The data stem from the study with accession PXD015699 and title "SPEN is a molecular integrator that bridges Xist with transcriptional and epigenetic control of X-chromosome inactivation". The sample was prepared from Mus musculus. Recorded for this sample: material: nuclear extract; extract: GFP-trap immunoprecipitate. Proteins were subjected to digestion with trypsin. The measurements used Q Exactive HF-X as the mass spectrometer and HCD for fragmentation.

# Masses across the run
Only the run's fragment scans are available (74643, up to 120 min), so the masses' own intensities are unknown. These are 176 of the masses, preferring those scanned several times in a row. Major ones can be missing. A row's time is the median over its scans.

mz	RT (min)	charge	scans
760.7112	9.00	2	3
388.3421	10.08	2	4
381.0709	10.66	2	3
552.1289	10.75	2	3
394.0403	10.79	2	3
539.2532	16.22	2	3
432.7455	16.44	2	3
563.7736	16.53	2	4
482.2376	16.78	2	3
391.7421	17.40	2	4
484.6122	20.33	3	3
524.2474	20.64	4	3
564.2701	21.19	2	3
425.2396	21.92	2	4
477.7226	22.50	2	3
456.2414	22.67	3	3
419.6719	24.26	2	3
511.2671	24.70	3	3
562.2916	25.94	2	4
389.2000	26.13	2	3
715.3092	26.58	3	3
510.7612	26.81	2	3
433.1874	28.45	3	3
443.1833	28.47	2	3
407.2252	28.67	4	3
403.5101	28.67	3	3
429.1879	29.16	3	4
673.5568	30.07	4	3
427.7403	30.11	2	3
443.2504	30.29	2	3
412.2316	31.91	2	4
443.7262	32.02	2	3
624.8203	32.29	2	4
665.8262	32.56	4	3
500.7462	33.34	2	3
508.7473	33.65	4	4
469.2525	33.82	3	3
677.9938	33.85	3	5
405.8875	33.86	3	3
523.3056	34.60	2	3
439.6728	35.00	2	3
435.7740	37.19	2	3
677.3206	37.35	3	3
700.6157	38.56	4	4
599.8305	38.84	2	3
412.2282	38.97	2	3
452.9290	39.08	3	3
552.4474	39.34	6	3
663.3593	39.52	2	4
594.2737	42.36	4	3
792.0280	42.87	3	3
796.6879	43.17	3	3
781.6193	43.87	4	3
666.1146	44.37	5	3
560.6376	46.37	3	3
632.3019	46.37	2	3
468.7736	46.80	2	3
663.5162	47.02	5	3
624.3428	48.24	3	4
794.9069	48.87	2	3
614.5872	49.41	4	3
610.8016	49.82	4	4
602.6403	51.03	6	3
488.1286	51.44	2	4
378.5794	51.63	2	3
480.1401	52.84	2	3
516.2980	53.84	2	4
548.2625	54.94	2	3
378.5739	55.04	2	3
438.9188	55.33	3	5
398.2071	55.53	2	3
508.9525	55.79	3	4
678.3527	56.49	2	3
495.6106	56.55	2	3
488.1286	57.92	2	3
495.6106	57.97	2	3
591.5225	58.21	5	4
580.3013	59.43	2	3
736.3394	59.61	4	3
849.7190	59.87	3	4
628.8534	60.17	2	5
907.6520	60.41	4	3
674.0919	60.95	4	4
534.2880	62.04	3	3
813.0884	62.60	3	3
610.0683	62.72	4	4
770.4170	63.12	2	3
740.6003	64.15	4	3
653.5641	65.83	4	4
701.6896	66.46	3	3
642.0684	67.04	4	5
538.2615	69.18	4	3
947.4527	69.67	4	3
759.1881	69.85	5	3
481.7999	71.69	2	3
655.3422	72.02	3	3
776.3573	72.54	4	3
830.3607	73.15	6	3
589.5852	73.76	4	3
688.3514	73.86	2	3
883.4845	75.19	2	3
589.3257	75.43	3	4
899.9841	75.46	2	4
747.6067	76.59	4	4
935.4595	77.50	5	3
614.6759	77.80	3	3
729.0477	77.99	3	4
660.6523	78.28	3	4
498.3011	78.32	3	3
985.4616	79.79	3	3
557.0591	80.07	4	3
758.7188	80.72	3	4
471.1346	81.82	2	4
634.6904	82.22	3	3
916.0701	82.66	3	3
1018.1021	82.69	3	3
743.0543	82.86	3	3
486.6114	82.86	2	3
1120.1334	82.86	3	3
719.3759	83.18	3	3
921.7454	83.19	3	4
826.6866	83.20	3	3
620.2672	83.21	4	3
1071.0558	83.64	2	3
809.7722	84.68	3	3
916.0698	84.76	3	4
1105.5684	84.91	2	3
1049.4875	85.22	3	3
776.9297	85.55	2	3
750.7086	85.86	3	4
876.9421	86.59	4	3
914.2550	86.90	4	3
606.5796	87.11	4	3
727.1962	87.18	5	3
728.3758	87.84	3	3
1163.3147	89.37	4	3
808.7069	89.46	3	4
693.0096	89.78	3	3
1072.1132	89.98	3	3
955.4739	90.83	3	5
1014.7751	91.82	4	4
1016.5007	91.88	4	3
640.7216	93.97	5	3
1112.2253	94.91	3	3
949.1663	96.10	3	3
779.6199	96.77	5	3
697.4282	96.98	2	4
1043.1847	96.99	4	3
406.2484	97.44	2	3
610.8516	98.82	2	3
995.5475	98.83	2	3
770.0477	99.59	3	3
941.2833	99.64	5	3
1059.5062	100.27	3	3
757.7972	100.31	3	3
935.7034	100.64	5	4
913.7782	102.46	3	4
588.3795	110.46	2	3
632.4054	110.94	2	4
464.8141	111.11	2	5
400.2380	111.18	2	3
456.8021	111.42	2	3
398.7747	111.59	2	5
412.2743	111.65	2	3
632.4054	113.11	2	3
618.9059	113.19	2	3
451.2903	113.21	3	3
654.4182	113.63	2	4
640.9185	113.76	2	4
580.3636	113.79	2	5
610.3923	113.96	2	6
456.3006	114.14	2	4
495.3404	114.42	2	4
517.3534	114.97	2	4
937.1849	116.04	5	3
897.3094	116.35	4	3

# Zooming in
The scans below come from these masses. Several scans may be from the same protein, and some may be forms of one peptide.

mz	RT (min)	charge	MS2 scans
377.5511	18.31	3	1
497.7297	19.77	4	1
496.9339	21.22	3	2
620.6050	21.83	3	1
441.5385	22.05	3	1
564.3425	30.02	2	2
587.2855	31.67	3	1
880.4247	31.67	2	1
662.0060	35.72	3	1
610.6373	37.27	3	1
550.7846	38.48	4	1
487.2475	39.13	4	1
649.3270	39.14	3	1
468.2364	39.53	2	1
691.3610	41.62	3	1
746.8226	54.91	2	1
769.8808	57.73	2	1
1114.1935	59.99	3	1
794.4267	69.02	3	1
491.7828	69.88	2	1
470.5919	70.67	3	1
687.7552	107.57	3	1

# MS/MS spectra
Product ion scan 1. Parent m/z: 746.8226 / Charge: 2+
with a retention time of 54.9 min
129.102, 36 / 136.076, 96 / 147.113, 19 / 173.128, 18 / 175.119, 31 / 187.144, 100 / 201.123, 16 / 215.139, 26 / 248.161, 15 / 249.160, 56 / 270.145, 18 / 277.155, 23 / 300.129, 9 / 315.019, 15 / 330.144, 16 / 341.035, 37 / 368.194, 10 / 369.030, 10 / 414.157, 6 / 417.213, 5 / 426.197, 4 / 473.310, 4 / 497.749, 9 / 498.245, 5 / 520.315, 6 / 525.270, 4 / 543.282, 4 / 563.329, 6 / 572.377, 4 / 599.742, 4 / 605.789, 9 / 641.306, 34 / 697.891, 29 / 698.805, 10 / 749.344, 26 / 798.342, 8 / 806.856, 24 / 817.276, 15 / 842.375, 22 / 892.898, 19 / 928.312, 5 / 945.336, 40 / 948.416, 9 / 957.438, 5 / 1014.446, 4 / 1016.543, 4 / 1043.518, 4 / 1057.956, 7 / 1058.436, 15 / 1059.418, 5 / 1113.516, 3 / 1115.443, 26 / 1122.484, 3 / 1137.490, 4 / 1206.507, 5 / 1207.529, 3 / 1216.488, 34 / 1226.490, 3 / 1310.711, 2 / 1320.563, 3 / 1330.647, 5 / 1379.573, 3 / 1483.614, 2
Best hit: LYTGIQCYS(-18.01)CGM(+15.99)R
Match confidence: highly likely, 85%
Source protein: Pre-mRNA cleavage complex 2 protein Pcf11 (Pcf11, G3X9Z4)
Peak identities: imm. Y 136.076, y(1) 175.119, a(2) 249.160, b(2) 277.155, b(4)-H2O 417.213, y(11)-H2O^2 599.742, y(7) 817.276, y(8)-NH3 928.312, y(8) 945.336, y(10) 1115.443, y(11) 1216.488

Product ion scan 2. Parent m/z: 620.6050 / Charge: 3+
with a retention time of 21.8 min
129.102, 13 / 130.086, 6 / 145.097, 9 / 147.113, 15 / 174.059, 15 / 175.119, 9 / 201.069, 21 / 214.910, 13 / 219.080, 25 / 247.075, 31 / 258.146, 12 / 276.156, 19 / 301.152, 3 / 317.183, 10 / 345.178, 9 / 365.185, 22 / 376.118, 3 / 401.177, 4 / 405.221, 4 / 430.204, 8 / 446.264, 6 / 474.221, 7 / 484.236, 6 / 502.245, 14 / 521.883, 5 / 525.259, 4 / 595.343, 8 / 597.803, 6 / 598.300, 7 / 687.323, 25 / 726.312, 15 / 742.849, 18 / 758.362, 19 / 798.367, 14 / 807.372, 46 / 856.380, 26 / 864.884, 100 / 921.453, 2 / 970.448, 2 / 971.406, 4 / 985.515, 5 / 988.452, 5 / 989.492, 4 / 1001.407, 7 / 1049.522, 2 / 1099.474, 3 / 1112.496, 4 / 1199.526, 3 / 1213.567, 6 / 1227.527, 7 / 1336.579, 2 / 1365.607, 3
Best hit: MDEDRPQETAGQHSMK
Match confidence: almost certain, 99%
Source protein: Pre-mRNA cleavage complex 2 protein Pcf11 (Pcf11, G3X9Z4)
Peak identities: y(1)-H2O 129.102, y(1)-NH3 130.086, y(1) 147.113, a(2) 219.080, b(2) 247.075, y(3) 365.185, b(3) 376.118, internal-EDR 401.177, y(8)^2 430.204, y(4)-H2O 484.236, y(4) 502.245, y(6) 687.323, y(13)^2 742.849, y(7) 758.362, y(14)-H2O^2 798.367, y(14)^2 807.372, y(15)^2 864.884, y(9)-H2O 970.448, y(9) 988.452, b(8) 1001.407, y(10)-NH3 1099.474, y(11) 1213.567

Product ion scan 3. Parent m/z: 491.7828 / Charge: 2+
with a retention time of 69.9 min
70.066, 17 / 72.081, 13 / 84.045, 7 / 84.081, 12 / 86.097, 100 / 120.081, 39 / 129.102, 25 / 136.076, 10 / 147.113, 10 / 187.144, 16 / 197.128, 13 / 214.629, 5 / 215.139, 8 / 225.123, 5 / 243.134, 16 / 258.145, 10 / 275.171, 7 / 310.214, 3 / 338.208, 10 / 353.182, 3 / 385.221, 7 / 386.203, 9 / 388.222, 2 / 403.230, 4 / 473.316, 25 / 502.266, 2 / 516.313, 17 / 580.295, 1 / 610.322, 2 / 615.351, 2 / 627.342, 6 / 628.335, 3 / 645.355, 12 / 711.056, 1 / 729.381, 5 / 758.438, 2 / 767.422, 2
Best hit: (-17.03)-QLLELQQK
Match confidence: almost certain, 99%
Source protein: Pre-mRNA cleavage complex 2 protein Pcf11 (Pcf11, G3X9Z4)
Peak identities: a(1) 84.045, imm. K-NH3 84.081, imm. L/I 86.097, y(1)-H2O 129.102, y(1) 147.113, a(2) 197.128, internal-LE-CO 215.139, b(2) 225.123, internal-LE 243.134, y(2)-NH3 258.145, y(2) 275.171, a(3) 310.214, b(3) 338.208, y(3)-H2O 385.221, y(3)-NH3 386.203, y(3) 403.230, y(4) 516.313, y(5)-H2O 627.342, y(5)-NH3 628.335, y(5) 645.355, y(6) 758.438

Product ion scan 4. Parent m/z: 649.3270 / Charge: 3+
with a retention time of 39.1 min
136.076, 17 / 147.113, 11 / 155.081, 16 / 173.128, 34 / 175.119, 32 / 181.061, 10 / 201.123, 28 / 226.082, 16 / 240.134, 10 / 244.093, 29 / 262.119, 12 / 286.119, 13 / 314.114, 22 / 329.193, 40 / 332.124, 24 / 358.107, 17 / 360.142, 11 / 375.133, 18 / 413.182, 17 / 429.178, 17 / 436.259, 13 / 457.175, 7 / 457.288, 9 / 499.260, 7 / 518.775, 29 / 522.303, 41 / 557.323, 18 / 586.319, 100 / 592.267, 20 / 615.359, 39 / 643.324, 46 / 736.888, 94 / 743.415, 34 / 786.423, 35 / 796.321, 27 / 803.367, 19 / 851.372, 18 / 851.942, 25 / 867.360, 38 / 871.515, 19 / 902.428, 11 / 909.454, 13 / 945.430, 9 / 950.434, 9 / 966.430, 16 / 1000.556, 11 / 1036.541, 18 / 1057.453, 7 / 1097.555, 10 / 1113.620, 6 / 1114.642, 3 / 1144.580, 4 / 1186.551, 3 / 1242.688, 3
Best hit: QDMVTEELEKQGTKPGR
Match confidence: almost certain, 99%
Source protein: Pre-mRNA cleavage complex 2 protein Pcf11 (Pcf11, G3X9Z4)
Peak identities: internal-PG 155.081, internal-VT-CO 173.128, y(1) 175.119, internal-VT 201.123, b(2)-H2O 226.082, b(2) 244.093, y(3) 329.193, b(3)-NH3 358.107, internal-TEE 360.142, b(3) 375.133, y(8)^2 436.259, b(4)-NH3 457.175, y(4) 457.288, y(10)^2 557.323, y(6) 615.359, precursor-H2O^3 643.324, y(13)^2 736.888, y(7) 743.415, y(14)^2 786.423, y(15)^2 851.942, y(8) 871.515, y(16)^2 909.454, y(9) 1000.556, b(9)-H2O 1057.453, y(11) 1242.688

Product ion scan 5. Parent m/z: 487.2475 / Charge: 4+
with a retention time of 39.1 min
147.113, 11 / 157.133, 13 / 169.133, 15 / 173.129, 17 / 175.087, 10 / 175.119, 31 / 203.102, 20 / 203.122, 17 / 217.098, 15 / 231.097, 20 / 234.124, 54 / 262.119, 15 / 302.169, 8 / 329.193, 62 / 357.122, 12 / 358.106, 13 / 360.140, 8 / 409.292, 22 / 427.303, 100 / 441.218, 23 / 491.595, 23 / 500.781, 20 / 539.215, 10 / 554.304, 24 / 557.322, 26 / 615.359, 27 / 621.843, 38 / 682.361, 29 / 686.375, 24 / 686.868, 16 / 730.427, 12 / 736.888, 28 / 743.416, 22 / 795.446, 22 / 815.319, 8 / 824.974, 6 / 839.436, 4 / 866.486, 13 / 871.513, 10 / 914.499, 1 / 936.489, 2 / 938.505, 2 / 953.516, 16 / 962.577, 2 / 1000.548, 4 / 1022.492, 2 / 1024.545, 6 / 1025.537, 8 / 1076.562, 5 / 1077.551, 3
Same neutral mass as scan 4, at another charge and at about the same time. The peaks in common include that scan's y(1), y(3), y(6), y(7), y(8), y(9), y(10)^2 and y(13)^2.
Best hit: QDMVTEELEKQGTKPGR
Match confidence: almost certain, 99%
Source protein: Pre-mRNA cleavage complex 2 protein Pcf11 (Pcf11, G3X9Z4)
Peak identities: y(1) 175.119, y(3) 329.193, b(3)-H2O 357.122, b(3)-NH3 358.106, internal-TEE 360.140, y(13)^3 491.595, y(9)^2 500.781, y(10)^2 557.322, y(6) 615.359, y(11)^2 621.843, y(13)^2 736.888, y(7) 743.416, b(7)-H2O 815.319, y(8) 871.513, y(9) 1000.548
Probably mixed in: NFSSASALQIHER, charge 3, m/z 487.25; its peaks: b(2) 262.119, y(3) 441.218, y(4) 554.304, y(5) 682.361, y(6) 795.446, y(7) 866.486, y(8) 953.516

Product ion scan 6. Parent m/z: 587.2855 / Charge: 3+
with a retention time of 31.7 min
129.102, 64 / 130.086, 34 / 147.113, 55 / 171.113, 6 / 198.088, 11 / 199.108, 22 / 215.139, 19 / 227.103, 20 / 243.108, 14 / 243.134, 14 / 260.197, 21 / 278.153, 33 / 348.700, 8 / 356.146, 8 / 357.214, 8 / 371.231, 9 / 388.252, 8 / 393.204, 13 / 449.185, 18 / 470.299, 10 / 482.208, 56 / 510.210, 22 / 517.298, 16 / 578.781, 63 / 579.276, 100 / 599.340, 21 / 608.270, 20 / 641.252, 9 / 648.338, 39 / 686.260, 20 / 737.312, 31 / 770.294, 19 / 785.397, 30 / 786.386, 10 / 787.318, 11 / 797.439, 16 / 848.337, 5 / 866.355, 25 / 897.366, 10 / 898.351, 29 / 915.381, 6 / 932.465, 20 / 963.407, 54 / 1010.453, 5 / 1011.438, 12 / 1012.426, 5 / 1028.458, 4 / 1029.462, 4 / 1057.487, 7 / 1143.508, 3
Best hit: LEKVEPTPEESQDMK
Match confidence: almost certain, 99%
Source protein: POU domain, class 5, transcription factor 1 (Pou5f1, P20263)
Peak identities: y(1)-H2O 129.102, y(1)-NH3 130.086, y(1) 147.113, a(2) 215.139, b(2) 243.134, y(2) 278.153, b(6)^2 348.700, internal-PEE 356.146, internal-EKV 357.214, b(3) 371.231, b(4) 470.299, y(8)^2 482.208, b(5) 599.340, y(5) 608.270, internal-PEESQD 686.260, y(6) 737.312, b(7) 797.439, y(7)-H2O 848.337, y(7) 866.355, y(8) 963.407, y(10)-H2O 1143.508
Probably mixed in: QNFHMEQLK, charge 2, m/z 587.79; its peaks: b(2) 243.108, y(2) 260.197, y(3) 388.252, y(4) 517.298, y(5) 648.338, y(6) 785.397, b(6) 787.318, b(7) 915.381, y(7) 932.465, b(8) 1028.458

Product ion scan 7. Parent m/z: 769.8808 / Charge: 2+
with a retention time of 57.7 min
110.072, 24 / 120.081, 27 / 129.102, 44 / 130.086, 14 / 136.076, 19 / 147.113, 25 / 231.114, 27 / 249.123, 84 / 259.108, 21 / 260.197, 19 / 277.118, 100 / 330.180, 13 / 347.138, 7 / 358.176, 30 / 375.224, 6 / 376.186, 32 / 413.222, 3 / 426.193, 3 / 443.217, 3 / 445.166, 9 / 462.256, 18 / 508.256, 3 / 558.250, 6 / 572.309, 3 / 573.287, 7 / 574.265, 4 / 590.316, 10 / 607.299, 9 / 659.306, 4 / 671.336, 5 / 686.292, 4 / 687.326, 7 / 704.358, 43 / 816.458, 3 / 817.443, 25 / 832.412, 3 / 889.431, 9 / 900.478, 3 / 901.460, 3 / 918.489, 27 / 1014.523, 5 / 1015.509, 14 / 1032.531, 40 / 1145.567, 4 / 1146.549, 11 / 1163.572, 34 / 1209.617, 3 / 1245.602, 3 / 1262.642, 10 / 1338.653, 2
Best hit: EFVMNTINQSDIK
Match confidence: almost certain, 99%
Source protein: Pre-mRNA cleavage complex 2 protein Pcf11 (Pcf11, G3X9Z4)
Peak identities: imm. F 120.081, y(1)-H2O 129.102, y(1)-NH3 130.086, y(1) 147.113, internal-VM 231.114, a(2) 249.123, b(2)-H2O 259.108, y(2) 260.197, b(2) 277.118, internal-MNT 347.138, b(3)-H2O 358.176, y(3) 375.224, b(3) 376.186, internal-NQSD 445.166, y(4) 462.256, y(9)-NH3^2 508.256, y(5)-H2O 572.309, y(5)-NH3 573.287, y(5) 590.316, y(6)-NH3 687.326, y(6) 704.358, y(7) 817.443, y(8)-H2O 900.478, y(8)-NH3 901.460, y(8) 918.489, y(9)-H2O 1014.523, y(9)-NH3 1015.509, y(9) 1032.531, y(10)-H2O 1145.567, y(10)-NH3 1146.549, y(10) 1163.572, y(11) 1262.642

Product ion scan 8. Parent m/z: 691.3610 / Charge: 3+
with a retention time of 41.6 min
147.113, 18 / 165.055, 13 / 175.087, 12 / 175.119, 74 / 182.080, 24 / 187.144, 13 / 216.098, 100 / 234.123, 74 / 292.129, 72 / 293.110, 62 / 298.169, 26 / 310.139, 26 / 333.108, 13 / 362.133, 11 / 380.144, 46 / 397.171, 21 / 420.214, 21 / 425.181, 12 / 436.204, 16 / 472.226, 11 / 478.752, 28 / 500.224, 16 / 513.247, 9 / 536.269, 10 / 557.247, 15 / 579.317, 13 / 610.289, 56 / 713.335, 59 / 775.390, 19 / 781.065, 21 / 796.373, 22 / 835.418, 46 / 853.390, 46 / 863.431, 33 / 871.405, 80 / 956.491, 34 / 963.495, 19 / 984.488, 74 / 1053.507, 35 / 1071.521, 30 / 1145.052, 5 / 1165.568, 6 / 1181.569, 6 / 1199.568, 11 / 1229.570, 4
Best hit: no confident match
Several fragments fit a peptide of similar m/z: AYQHGGVTGLSQY, charge 2, m/z 690.83; its peaks: y(1) 182.080, y(2) 310.139, y(3) 397.171, b(4) 500.224, b(5) 557.247, b(7) 713.335, b(9) 871.405, b(10) 984.488, b(11) 1071.521

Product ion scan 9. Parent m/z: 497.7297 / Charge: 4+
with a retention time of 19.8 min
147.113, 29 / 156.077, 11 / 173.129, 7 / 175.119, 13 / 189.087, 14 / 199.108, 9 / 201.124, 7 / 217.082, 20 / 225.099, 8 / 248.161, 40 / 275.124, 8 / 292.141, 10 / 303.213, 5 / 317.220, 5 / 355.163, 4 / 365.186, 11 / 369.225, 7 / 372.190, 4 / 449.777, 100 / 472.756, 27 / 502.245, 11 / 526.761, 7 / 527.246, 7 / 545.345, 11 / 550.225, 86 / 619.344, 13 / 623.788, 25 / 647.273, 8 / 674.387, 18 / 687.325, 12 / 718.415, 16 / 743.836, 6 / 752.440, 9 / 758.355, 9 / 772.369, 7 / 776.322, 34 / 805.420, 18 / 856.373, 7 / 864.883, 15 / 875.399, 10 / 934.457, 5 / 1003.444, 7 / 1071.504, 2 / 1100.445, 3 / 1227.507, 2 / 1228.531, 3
Against scan 2, the neutral mass is about 128.10 Da heavier. Recurring here: that scan's y(1), y(3), y(4), y(6), y(7) and y(15)^2.
Best hit: KMDEDRPQETAGQHSMK
Match confidence: highly likely, 90%
Source protein: Pre-mRNA cleavage complex 2 protein Pcf11 (Pcf11, G3X9Z4)
Peak identities: y(1) 147.113, y(3) 365.186, y(4) 502.245, y(6) 687.325, b(13)^2 743.836, y(7) 758.355, y(15)-NH3^2 856.373, y(15)^2 864.883
Probably mixed in: RYDDPEVQKDTK, charge 3, m/z 498.58; its peaks: y(2) 248.161, b(4) 550.225, y(5) 619.344, y(6) 718.415, b(6) 776.322, b(8) 1003.444

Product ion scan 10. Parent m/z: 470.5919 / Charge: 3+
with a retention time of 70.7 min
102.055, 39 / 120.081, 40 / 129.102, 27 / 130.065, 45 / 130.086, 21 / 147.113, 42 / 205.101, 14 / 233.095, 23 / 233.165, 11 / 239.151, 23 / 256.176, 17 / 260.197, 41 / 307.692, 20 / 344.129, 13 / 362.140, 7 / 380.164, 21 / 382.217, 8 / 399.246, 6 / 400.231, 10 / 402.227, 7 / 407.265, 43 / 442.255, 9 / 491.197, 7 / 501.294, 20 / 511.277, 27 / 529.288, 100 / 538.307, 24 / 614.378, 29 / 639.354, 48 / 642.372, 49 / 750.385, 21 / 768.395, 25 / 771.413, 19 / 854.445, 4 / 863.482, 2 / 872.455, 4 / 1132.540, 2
Best hit: VRWSLETMFLK
Match confidence: almost certain, 99%
Source protein: POU domain, class 5, transcription factor 1 (Pou5f1, P20263)
Peak identities: imm. E 102.055, imm. F 120.081, y(1)-H2O 129.102, y(1)-NH3 130.086, y(1) 147.113, internal-TM-CO 205.101, internal-TM 233.095, b(2)-NH3 239.151, b(2) 256.176, y(2) 260.197, internal-ETM-H2O 344.129, internal-ETM 362.140, internal-TMF 380.164, y(3) 407.265, b(3) 442.255, a(4) 501.294, b(4)-H2O 511.277, b(4) 529.288, y(4) 538.307, a(5) 614.378, y(5) 639.354, b(5) 642.372, y(6)-H2O 750.385, y(6) 768.395, b(6) 771.413, b(7)-H2O 854.445, b(7) 872.455

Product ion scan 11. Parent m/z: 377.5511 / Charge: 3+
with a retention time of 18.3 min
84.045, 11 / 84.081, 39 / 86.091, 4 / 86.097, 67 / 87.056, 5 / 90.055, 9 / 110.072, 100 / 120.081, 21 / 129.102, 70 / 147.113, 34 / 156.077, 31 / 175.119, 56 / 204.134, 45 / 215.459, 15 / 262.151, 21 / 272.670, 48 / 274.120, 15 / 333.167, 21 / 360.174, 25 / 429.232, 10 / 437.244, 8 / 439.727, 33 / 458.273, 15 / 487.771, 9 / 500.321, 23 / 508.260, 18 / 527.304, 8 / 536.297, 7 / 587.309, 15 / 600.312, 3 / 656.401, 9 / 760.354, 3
Best hit: RTSIENRVR
Match confidence: almost certain, 99%
Source protein: POU domain, class 5, transcription factor 1 (Pou5f1, P20263)
Peak identities: imm. E-H2O 84.045, imm. L/I 86.097, imm. N 87.056, y(1) 175.119, y(4)^2 272.670, b(7)^2 429.232, y(7)^2 437.244, b(4) 458.273, y(8)^2 487.771, y(4)-NH3 527.304, b(5) 587.309

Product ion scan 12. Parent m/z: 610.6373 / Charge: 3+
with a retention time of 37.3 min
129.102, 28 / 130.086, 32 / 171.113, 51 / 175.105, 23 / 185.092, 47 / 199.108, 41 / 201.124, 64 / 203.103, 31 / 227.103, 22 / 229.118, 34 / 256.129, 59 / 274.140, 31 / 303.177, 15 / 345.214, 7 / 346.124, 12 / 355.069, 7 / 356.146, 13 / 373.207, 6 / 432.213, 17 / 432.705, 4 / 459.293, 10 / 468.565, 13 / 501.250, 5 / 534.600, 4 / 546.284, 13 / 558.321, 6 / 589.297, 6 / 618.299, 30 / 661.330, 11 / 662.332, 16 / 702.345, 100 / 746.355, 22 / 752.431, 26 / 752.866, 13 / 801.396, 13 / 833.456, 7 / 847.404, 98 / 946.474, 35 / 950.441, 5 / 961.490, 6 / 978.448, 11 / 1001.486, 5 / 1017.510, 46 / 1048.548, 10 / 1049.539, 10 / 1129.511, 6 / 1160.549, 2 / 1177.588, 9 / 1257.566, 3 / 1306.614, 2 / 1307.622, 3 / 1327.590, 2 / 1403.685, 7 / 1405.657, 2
Best hit: VEPTPEESQDMKALQK
Match confidence: almost certain, 99%
Source protein: POU domain, class 5, transcription factor 1 (Pou5f1, P20263)
Peak identities: y(1)-H2O 129.102, y(1)-NH3 130.086, a(2) 201.124, b(2) 229.118, internal-EES 346.124, internal-PEE 356.146, y(4) 459.293, y(14)^3 534.600, y(10)^2 589.297, y(12)^2 702.345, y(13)^2 752.866, y(14)^2 801.396, y(7) 833.456, y(9) 1048.548, y(10) 1177.588, y(12) 1403.685

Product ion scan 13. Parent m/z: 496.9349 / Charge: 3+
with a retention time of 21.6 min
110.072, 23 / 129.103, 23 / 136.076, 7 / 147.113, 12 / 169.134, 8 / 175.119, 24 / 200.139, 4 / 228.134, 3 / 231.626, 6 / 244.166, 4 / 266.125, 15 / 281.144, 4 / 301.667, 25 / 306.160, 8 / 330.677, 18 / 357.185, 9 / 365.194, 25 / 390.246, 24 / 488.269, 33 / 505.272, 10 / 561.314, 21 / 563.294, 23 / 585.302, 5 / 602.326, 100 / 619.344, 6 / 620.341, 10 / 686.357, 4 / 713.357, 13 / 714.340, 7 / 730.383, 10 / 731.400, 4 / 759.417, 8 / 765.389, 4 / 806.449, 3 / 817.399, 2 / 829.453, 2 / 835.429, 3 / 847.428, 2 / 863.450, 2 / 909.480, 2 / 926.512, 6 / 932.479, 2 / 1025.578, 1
Best hit: TPHQVPVQPDKSR
Match confidence: almost certain, 99%
Source protein: Pre-mRNA cleavage complex 2 protein Pcf11 (Pcf11, G3X9Z4)
Peak identities: imm. H 110.072, y(1) 175.119, internal-QV-CO 200.139, internal-QV 228.134, internal-HQ 266.125, y(5)^2 301.667, b(6)^2 330.677, y(6)-NH3^2 357.185, internal-HQV 365.194, y(3) 390.246, y(4) 505.272, b(5) 563.294, y(5)-NH3 585.302, y(5) 602.326, y(6)-NH3 713.357, y(6) 730.383, b(7) 759.417, y(7) 829.453, y(8)-NH3 909.480, y(8) 926.512, y(9) 1025.578

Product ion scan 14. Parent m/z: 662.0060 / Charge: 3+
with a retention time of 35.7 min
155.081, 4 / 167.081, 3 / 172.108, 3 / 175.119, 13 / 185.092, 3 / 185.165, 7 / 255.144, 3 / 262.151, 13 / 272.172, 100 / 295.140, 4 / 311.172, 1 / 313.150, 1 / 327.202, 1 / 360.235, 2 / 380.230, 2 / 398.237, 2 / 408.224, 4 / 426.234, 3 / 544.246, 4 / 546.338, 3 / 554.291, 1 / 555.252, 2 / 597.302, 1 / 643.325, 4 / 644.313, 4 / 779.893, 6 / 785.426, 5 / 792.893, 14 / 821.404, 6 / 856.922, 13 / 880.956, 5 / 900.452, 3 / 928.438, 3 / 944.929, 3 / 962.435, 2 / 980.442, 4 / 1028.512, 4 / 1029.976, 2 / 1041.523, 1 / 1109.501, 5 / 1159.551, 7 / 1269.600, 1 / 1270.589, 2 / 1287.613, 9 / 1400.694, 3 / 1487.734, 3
Best hit: AGPSLQMQDLKGTNRDPR
Match confidence: highly likely, 90%
Source protein: Pre-mRNA cleavage complex 2 protein Pcf11 (Pcf11, G3X9Z4)
Peak identities: internal-GP 155.081, internal-PS-H2O 167.081, y(1) 175.119, internal-PS 185.092, y(2)-NH3 255.144, y(2) 272.172, b(4)-H2O 295.140, b(4) 313.150, a(5) 398.237, b(5)-H2O 408.224, b(5) 426.234, b(6) 554.291, y(13)^2 779.893, b(16)^2 856.922

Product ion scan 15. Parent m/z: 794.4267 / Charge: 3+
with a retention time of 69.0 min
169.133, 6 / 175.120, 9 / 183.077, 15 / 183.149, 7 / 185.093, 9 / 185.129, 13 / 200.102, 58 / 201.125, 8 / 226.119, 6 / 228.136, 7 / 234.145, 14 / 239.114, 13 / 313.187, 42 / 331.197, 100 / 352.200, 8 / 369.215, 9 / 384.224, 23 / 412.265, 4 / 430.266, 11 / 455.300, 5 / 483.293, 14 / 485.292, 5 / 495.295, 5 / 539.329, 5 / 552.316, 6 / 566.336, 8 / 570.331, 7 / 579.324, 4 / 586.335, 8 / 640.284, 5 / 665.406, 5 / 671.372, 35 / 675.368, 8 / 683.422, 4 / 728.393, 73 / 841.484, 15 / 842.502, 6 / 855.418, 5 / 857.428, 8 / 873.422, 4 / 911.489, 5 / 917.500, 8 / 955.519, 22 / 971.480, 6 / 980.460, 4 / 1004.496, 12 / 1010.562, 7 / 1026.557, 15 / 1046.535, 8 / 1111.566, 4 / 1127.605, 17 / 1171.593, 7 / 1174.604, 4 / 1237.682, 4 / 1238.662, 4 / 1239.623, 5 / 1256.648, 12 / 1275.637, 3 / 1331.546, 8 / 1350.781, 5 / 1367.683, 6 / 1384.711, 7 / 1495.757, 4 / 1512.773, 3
Best hit: AQLAVSLSVQQETANLGPGSVPSK
Match confidence: almost certain, 99%
Source protein: Pre-mRNA cleavage complex 2 protein Pcf11 (Pcf11, G3X9Z4)
Peak identities: b(2)-NH3 183.077, internal-PS 185.093, internal-LA 185.129, b(2) 200.102, internal-SL 201.125, internal-VQ 228.136, y(2) 234.145, b(3) 313.187, y(3) 331.197, b(4) 384.224, y(4) 430.266, a(5) 455.300, b(5) 483.293, b(6)-H2O 552.316, b(6) 570.331, y(7) 671.372, y(8) 728.393, y(9) 841.484, y(10) 955.519, y(11) 1026.557, y(12) 1127.605, y(13)-NH3 1239.623, y(13) 1256.648, y(14)-NH3 1367.683, y(14) 1384.711, y(15) 1512.773

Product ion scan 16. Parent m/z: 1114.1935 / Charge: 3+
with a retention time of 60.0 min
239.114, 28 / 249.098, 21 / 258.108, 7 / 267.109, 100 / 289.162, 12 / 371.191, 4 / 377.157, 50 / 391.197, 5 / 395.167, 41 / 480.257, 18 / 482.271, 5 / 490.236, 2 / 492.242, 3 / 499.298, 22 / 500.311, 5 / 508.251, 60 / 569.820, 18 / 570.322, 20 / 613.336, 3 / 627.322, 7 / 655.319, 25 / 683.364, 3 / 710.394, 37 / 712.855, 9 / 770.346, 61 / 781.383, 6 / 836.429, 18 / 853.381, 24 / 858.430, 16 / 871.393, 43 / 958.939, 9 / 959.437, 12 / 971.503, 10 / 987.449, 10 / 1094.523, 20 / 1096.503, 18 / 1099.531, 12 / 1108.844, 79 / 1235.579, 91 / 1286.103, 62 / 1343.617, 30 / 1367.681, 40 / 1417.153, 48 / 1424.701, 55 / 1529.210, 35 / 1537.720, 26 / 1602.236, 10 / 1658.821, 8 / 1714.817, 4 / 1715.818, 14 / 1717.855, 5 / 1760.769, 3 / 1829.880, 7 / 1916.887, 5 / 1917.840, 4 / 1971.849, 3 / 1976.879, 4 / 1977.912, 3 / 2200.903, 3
Best hit: HEQIFDTPQGPNFNGPHGPGNQNFPNPINR
Match confidence: almost certain, 99%
Source protein: Pre-mRNA cleavage complex 2 protein Pcf11 (Pcf11, G3X9Z4)
Peak identities: a(2) 239.114, b(2)-H2O 249.098, internal-EQ 258.108, b(2) 267.109, y(2) 289.162, internal-EQI 371.191, b(3)-H2O 377.157, b(3) 395.167, a(4) 480.257, y(4)-NH3 482.271, b(4)-H2O 490.236, y(4) 499.298, b(4) 508.251, y(5) 613.336, a(5) 627.322, b(5) 655.319, y(6) 710.394, y(13)^2 712.855, b(6) 770.346, y(14)^2 781.383, b(7)-H2O 853.381, y(16)^2 858.430, b(7) 871.393, b(17)^2 958.939, b(17)^2 iso1 959.437, y(8) 971.503, b(18)^2 987.449, y(20)^2 1094.523, b(9) 1096.503, y(23)^2 1235.579, y(24)^2 1286.103, y(25)^2 1343.617, y(12) 1367.681, y(26)^2 1417.153, y(13) 1424.701, y(28)-NH3^2 1529.210, y(28)^2 1537.720, y(15) 1658.821, y(16) 1715.818, y(17) 1829.880

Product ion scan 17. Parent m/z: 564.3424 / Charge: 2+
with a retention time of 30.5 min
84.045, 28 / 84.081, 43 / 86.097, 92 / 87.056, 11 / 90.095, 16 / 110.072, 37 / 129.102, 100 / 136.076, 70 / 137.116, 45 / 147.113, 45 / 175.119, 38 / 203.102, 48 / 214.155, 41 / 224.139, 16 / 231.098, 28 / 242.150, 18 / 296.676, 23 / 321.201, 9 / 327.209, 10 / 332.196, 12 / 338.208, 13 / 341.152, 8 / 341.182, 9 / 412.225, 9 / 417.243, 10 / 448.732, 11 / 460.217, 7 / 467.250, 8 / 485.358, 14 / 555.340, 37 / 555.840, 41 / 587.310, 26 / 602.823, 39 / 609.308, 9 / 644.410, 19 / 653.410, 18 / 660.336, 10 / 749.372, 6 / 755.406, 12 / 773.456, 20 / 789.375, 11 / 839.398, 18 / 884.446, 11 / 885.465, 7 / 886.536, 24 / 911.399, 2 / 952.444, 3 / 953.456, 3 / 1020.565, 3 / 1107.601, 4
Best hit: QLLELQQKK
Match confidence: almost certain, 98%
Source protein: Pre-mRNA cleavage complex 2 protein Pcf11 (Pcf11, G3X9Z4)
Peak identities: imm. E-H2O 84.045, imm. K-NH3 84.081, imm. L/I 86.097, y(1)-H2O 129.102, y(1) 147.113, a(2) 214.155, b(2)-H2O 224.139, b(2) 242.150, b(3)-NH3 338.208, b(4)-NH3 467.250, precursor-H2O^2 555.340, precursor-H2O^2 iso1 555.840, y(5) 644.410, y(6) 773.456, y(7) 886.536

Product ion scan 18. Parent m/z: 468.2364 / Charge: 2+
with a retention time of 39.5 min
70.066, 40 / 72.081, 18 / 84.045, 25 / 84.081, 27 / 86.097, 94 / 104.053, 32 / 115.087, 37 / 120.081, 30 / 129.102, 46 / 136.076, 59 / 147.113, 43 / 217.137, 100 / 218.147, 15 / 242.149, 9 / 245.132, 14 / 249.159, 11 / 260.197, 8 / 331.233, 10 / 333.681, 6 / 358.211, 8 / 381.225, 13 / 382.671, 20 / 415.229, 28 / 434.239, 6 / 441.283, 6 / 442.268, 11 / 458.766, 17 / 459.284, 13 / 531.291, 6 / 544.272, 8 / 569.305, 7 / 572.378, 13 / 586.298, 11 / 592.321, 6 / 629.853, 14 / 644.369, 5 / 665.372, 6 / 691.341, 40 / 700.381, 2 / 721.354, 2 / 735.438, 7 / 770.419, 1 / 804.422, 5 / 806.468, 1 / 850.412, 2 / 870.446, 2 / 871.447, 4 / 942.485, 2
Best hit: MIFEGPNK
Match confidence: almost certain, 99%
Source protein: Pre-mRNA cleavage complex 2 protein Pcf11 (Pcf11, G3X9Z4)
Peak identities: imm. P 70.066, imm. E-H2O 84.045, imm. K-NH3 84.081, imm. L/I 86.097, imm. M 104.053, imm. F 120.081, y(1)-H2O 129.102, y(1) 147.113, a(2) 217.137, b(2) 245.132, y(3) 358.211, y(4) 415.229, y(5) 544.272, y(6) 691.341, y(7) 804.422

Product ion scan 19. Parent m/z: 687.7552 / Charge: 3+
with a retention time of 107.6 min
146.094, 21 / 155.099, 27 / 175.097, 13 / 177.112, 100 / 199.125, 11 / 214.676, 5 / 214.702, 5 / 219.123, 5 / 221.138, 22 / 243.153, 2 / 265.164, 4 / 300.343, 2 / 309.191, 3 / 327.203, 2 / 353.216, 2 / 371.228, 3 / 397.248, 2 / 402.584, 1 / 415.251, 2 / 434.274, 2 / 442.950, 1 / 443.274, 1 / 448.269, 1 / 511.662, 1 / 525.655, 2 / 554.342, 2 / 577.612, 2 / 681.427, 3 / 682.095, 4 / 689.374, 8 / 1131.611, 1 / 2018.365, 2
Best hit: no peptide assigned

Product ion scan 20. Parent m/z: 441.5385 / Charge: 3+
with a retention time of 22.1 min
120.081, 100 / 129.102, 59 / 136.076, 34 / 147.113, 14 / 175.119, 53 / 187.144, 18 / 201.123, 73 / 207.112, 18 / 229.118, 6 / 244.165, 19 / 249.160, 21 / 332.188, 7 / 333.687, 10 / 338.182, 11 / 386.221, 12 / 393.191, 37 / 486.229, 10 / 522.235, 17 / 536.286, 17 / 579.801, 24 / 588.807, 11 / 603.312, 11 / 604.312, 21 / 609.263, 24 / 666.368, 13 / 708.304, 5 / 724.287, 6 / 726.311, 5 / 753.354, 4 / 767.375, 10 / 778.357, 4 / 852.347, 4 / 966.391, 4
Best hit: DLKNQDSESMR
Match confidence: almost certain, 99%
Source protein: Pre-mRNA cleavage complex 2 protein Pcf11 (Pcf11, G3X9Z4)
Peak identities: y(1) 175.119, a(2) 201.123, b(2) 229.118, y(3) 393.191, internal-KNQD 486.229, y(4) 522.235, y(5) 609.263, y(6) 724.287, y(7) 852.347, y(8) 966.391

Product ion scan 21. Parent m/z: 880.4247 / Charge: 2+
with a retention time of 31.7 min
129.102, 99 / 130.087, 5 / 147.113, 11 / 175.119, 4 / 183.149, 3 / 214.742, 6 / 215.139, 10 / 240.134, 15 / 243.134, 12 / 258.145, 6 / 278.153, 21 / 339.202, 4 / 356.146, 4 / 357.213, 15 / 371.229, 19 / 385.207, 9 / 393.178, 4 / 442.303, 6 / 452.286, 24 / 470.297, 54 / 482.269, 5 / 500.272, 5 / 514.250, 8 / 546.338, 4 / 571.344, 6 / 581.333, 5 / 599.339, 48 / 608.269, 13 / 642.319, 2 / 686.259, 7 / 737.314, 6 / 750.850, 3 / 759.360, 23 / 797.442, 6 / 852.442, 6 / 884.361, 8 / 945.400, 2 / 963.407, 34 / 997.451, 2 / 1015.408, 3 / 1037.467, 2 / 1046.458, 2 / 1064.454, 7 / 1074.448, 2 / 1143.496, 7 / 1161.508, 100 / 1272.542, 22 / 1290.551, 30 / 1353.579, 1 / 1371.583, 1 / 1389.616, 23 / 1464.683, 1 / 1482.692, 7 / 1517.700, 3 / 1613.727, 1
Same neutral mass as scan 6, at another charge and at about the same time. The peaks in common include scan 6's b(4), b(5), b(7), y(1), y(2), y(5), y(6) and y(8).
Best hit: LEKVEPTPEESQDMK
Match confidence: almost certain, 99%
Source protein: POU domain, class 5, transcription factor 1 (Pou5f1, P20263)
Peak identities: y(1)-H2O 129.102, y(1)-NH3 130.087, y(1) 147.113, a(2) 215.139, internal-EK-H2O 240.134, b(2) 243.134, internal-EK 258.145, y(2) 278.153, internal-EKV-H2O 339.202, internal-PEE 356.146, internal-EKV 357.213, b(3) 371.229, y(3) 393.178, a(4) 442.303, b(4)-H2O 452.286, b(4) 470.297, a(5) 571.344, b(5)-H2O 581.333, b(5) 599.339, y(5) 608.269, internal-PEESQD 686.259, y(6) 737.314, y(13)-NH3^2 750.850, y(13)^2 759.360, b(7) 797.442, y(8)-H2O 945.400, y(8) 963.407, y(9) 1064.454, y(10)-H2O 1143.496, y(10) 1161.508, y(11)-H2O 1272.542, y(11) 1290.551, y(12) 1389.616, b(13)-H2O 1464.683, b(13) 1482.692, b(14) 1613.727

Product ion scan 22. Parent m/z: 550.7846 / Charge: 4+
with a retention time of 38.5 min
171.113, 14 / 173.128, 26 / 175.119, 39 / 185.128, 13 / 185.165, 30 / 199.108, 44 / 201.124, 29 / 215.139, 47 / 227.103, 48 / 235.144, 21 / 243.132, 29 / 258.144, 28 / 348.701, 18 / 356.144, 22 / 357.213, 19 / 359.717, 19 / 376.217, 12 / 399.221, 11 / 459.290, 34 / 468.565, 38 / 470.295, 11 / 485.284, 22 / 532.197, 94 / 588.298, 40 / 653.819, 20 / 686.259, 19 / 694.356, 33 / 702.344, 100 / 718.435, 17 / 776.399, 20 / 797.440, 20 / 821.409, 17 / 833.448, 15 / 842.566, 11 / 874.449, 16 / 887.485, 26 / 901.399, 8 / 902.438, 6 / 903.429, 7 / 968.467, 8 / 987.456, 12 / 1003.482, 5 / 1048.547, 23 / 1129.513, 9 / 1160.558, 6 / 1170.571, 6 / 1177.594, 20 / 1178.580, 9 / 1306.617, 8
Relative to scan 12, the neutral mass is about 370.22 Da heavier. Shared peaks include that scan's y(4), y(7), y(9), y(10) and y(12)^2.
Best hit: LEKVEPTPEESQDMKALQK
Match confidence: almost certain, 99%
Source protein: POU domain, class 5, transcription factor 1 (Pou5f1, P20263)
Peak identities: internal-PT-CO 171.113, internal-AL 185.128, internal-PT 199.108, a(2) 215.139, internal-EP 227.103, b(2) 243.132, y(2)-NH3 258.144, b(6)^2 348.701, internal-PEE 356.144, internal-EKV 357.213, y(6)^2 359.717, b(7)^2 399.221, y(4) 459.290, y(12)^3 468.565, b(4) 470.295, y(11)^2 653.819, internal-PEESQD 686.259, y(12)^2 702.344, y(6) 718.435, b(7) 797.440, y(7) 833.448, y(9) 1048.547, y(10)-NH3 1160.558, y(10) 1177.594, y(11) 1306.617

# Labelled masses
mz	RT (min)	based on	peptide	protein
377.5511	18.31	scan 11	RTSIENRVR	Pou5f1
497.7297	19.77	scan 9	KMDEDRPQETAGQHSMK	Pcf11
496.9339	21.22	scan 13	TPHQVPVQPDKSR	Pcf11
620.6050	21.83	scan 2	MDEDRPQETAGQHSMK	Pcf11
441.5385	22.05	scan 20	DLKNQDSESMR	Pcf11
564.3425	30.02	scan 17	QLLELQQKK	Pcf11
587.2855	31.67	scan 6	LEKVEPTPEESQDMK	Pou5f1
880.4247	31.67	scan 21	LEKVEPTPEESQDMK	Pou5f1
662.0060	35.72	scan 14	AGPSLQMQDLKGTNRDPR	Pcf11
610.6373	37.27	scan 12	VEPTPEESQDMKALQK	Pou5f1
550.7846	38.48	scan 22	LEKVEPTPEESQDMKALQK	Pou5f1
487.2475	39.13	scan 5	QDMVTEELEKQGTKPGR	Pcf11
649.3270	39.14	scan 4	QDMVTEELEKQGTKPGR	Pcf11
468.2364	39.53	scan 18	MIFEGPNK	Pcf11
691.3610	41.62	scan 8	no label	-
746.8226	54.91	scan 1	LYTGIQCYS(-18.01)CGM(+15.99)R	Pcf11
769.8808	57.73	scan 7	EFVMNTINQSDIK	Pcf11
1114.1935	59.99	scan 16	HEQIFDTPQGPNFNGPHGPGNQNFPNPINR	Pcf11
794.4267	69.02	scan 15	AQLAVSLSVQQETANLGPGSVPSK	Pcf11
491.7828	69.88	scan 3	(-17.03)-QLLELQQK	Pcf11
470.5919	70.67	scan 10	VRWSLETMFLK	Pou5f1
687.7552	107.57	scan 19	no label	-

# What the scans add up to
- Scans 1, 2, 3, 4, 5, 7, 9, 13, 14, 15, 16, 17, 18 and 20: 13 peptides of Pre-mRNA cleavage complex 2 protein Pcf11 (Pcf11, G3X9Z4). These scans cover residues 214-222, 232-255, 268-298, 317-329, 384-394, 458-474, 561-577, 768-775, 1152-1181 and 1335-1347 of its 1553 residues.
- Scans 6, 10, 11, 12, 21 and 22: 5 peptides of POU domain, class 5, transcription factor 1 (Pou5f1, P20263). These scans cover residues 119-137 and 227-244 of its 352 residues.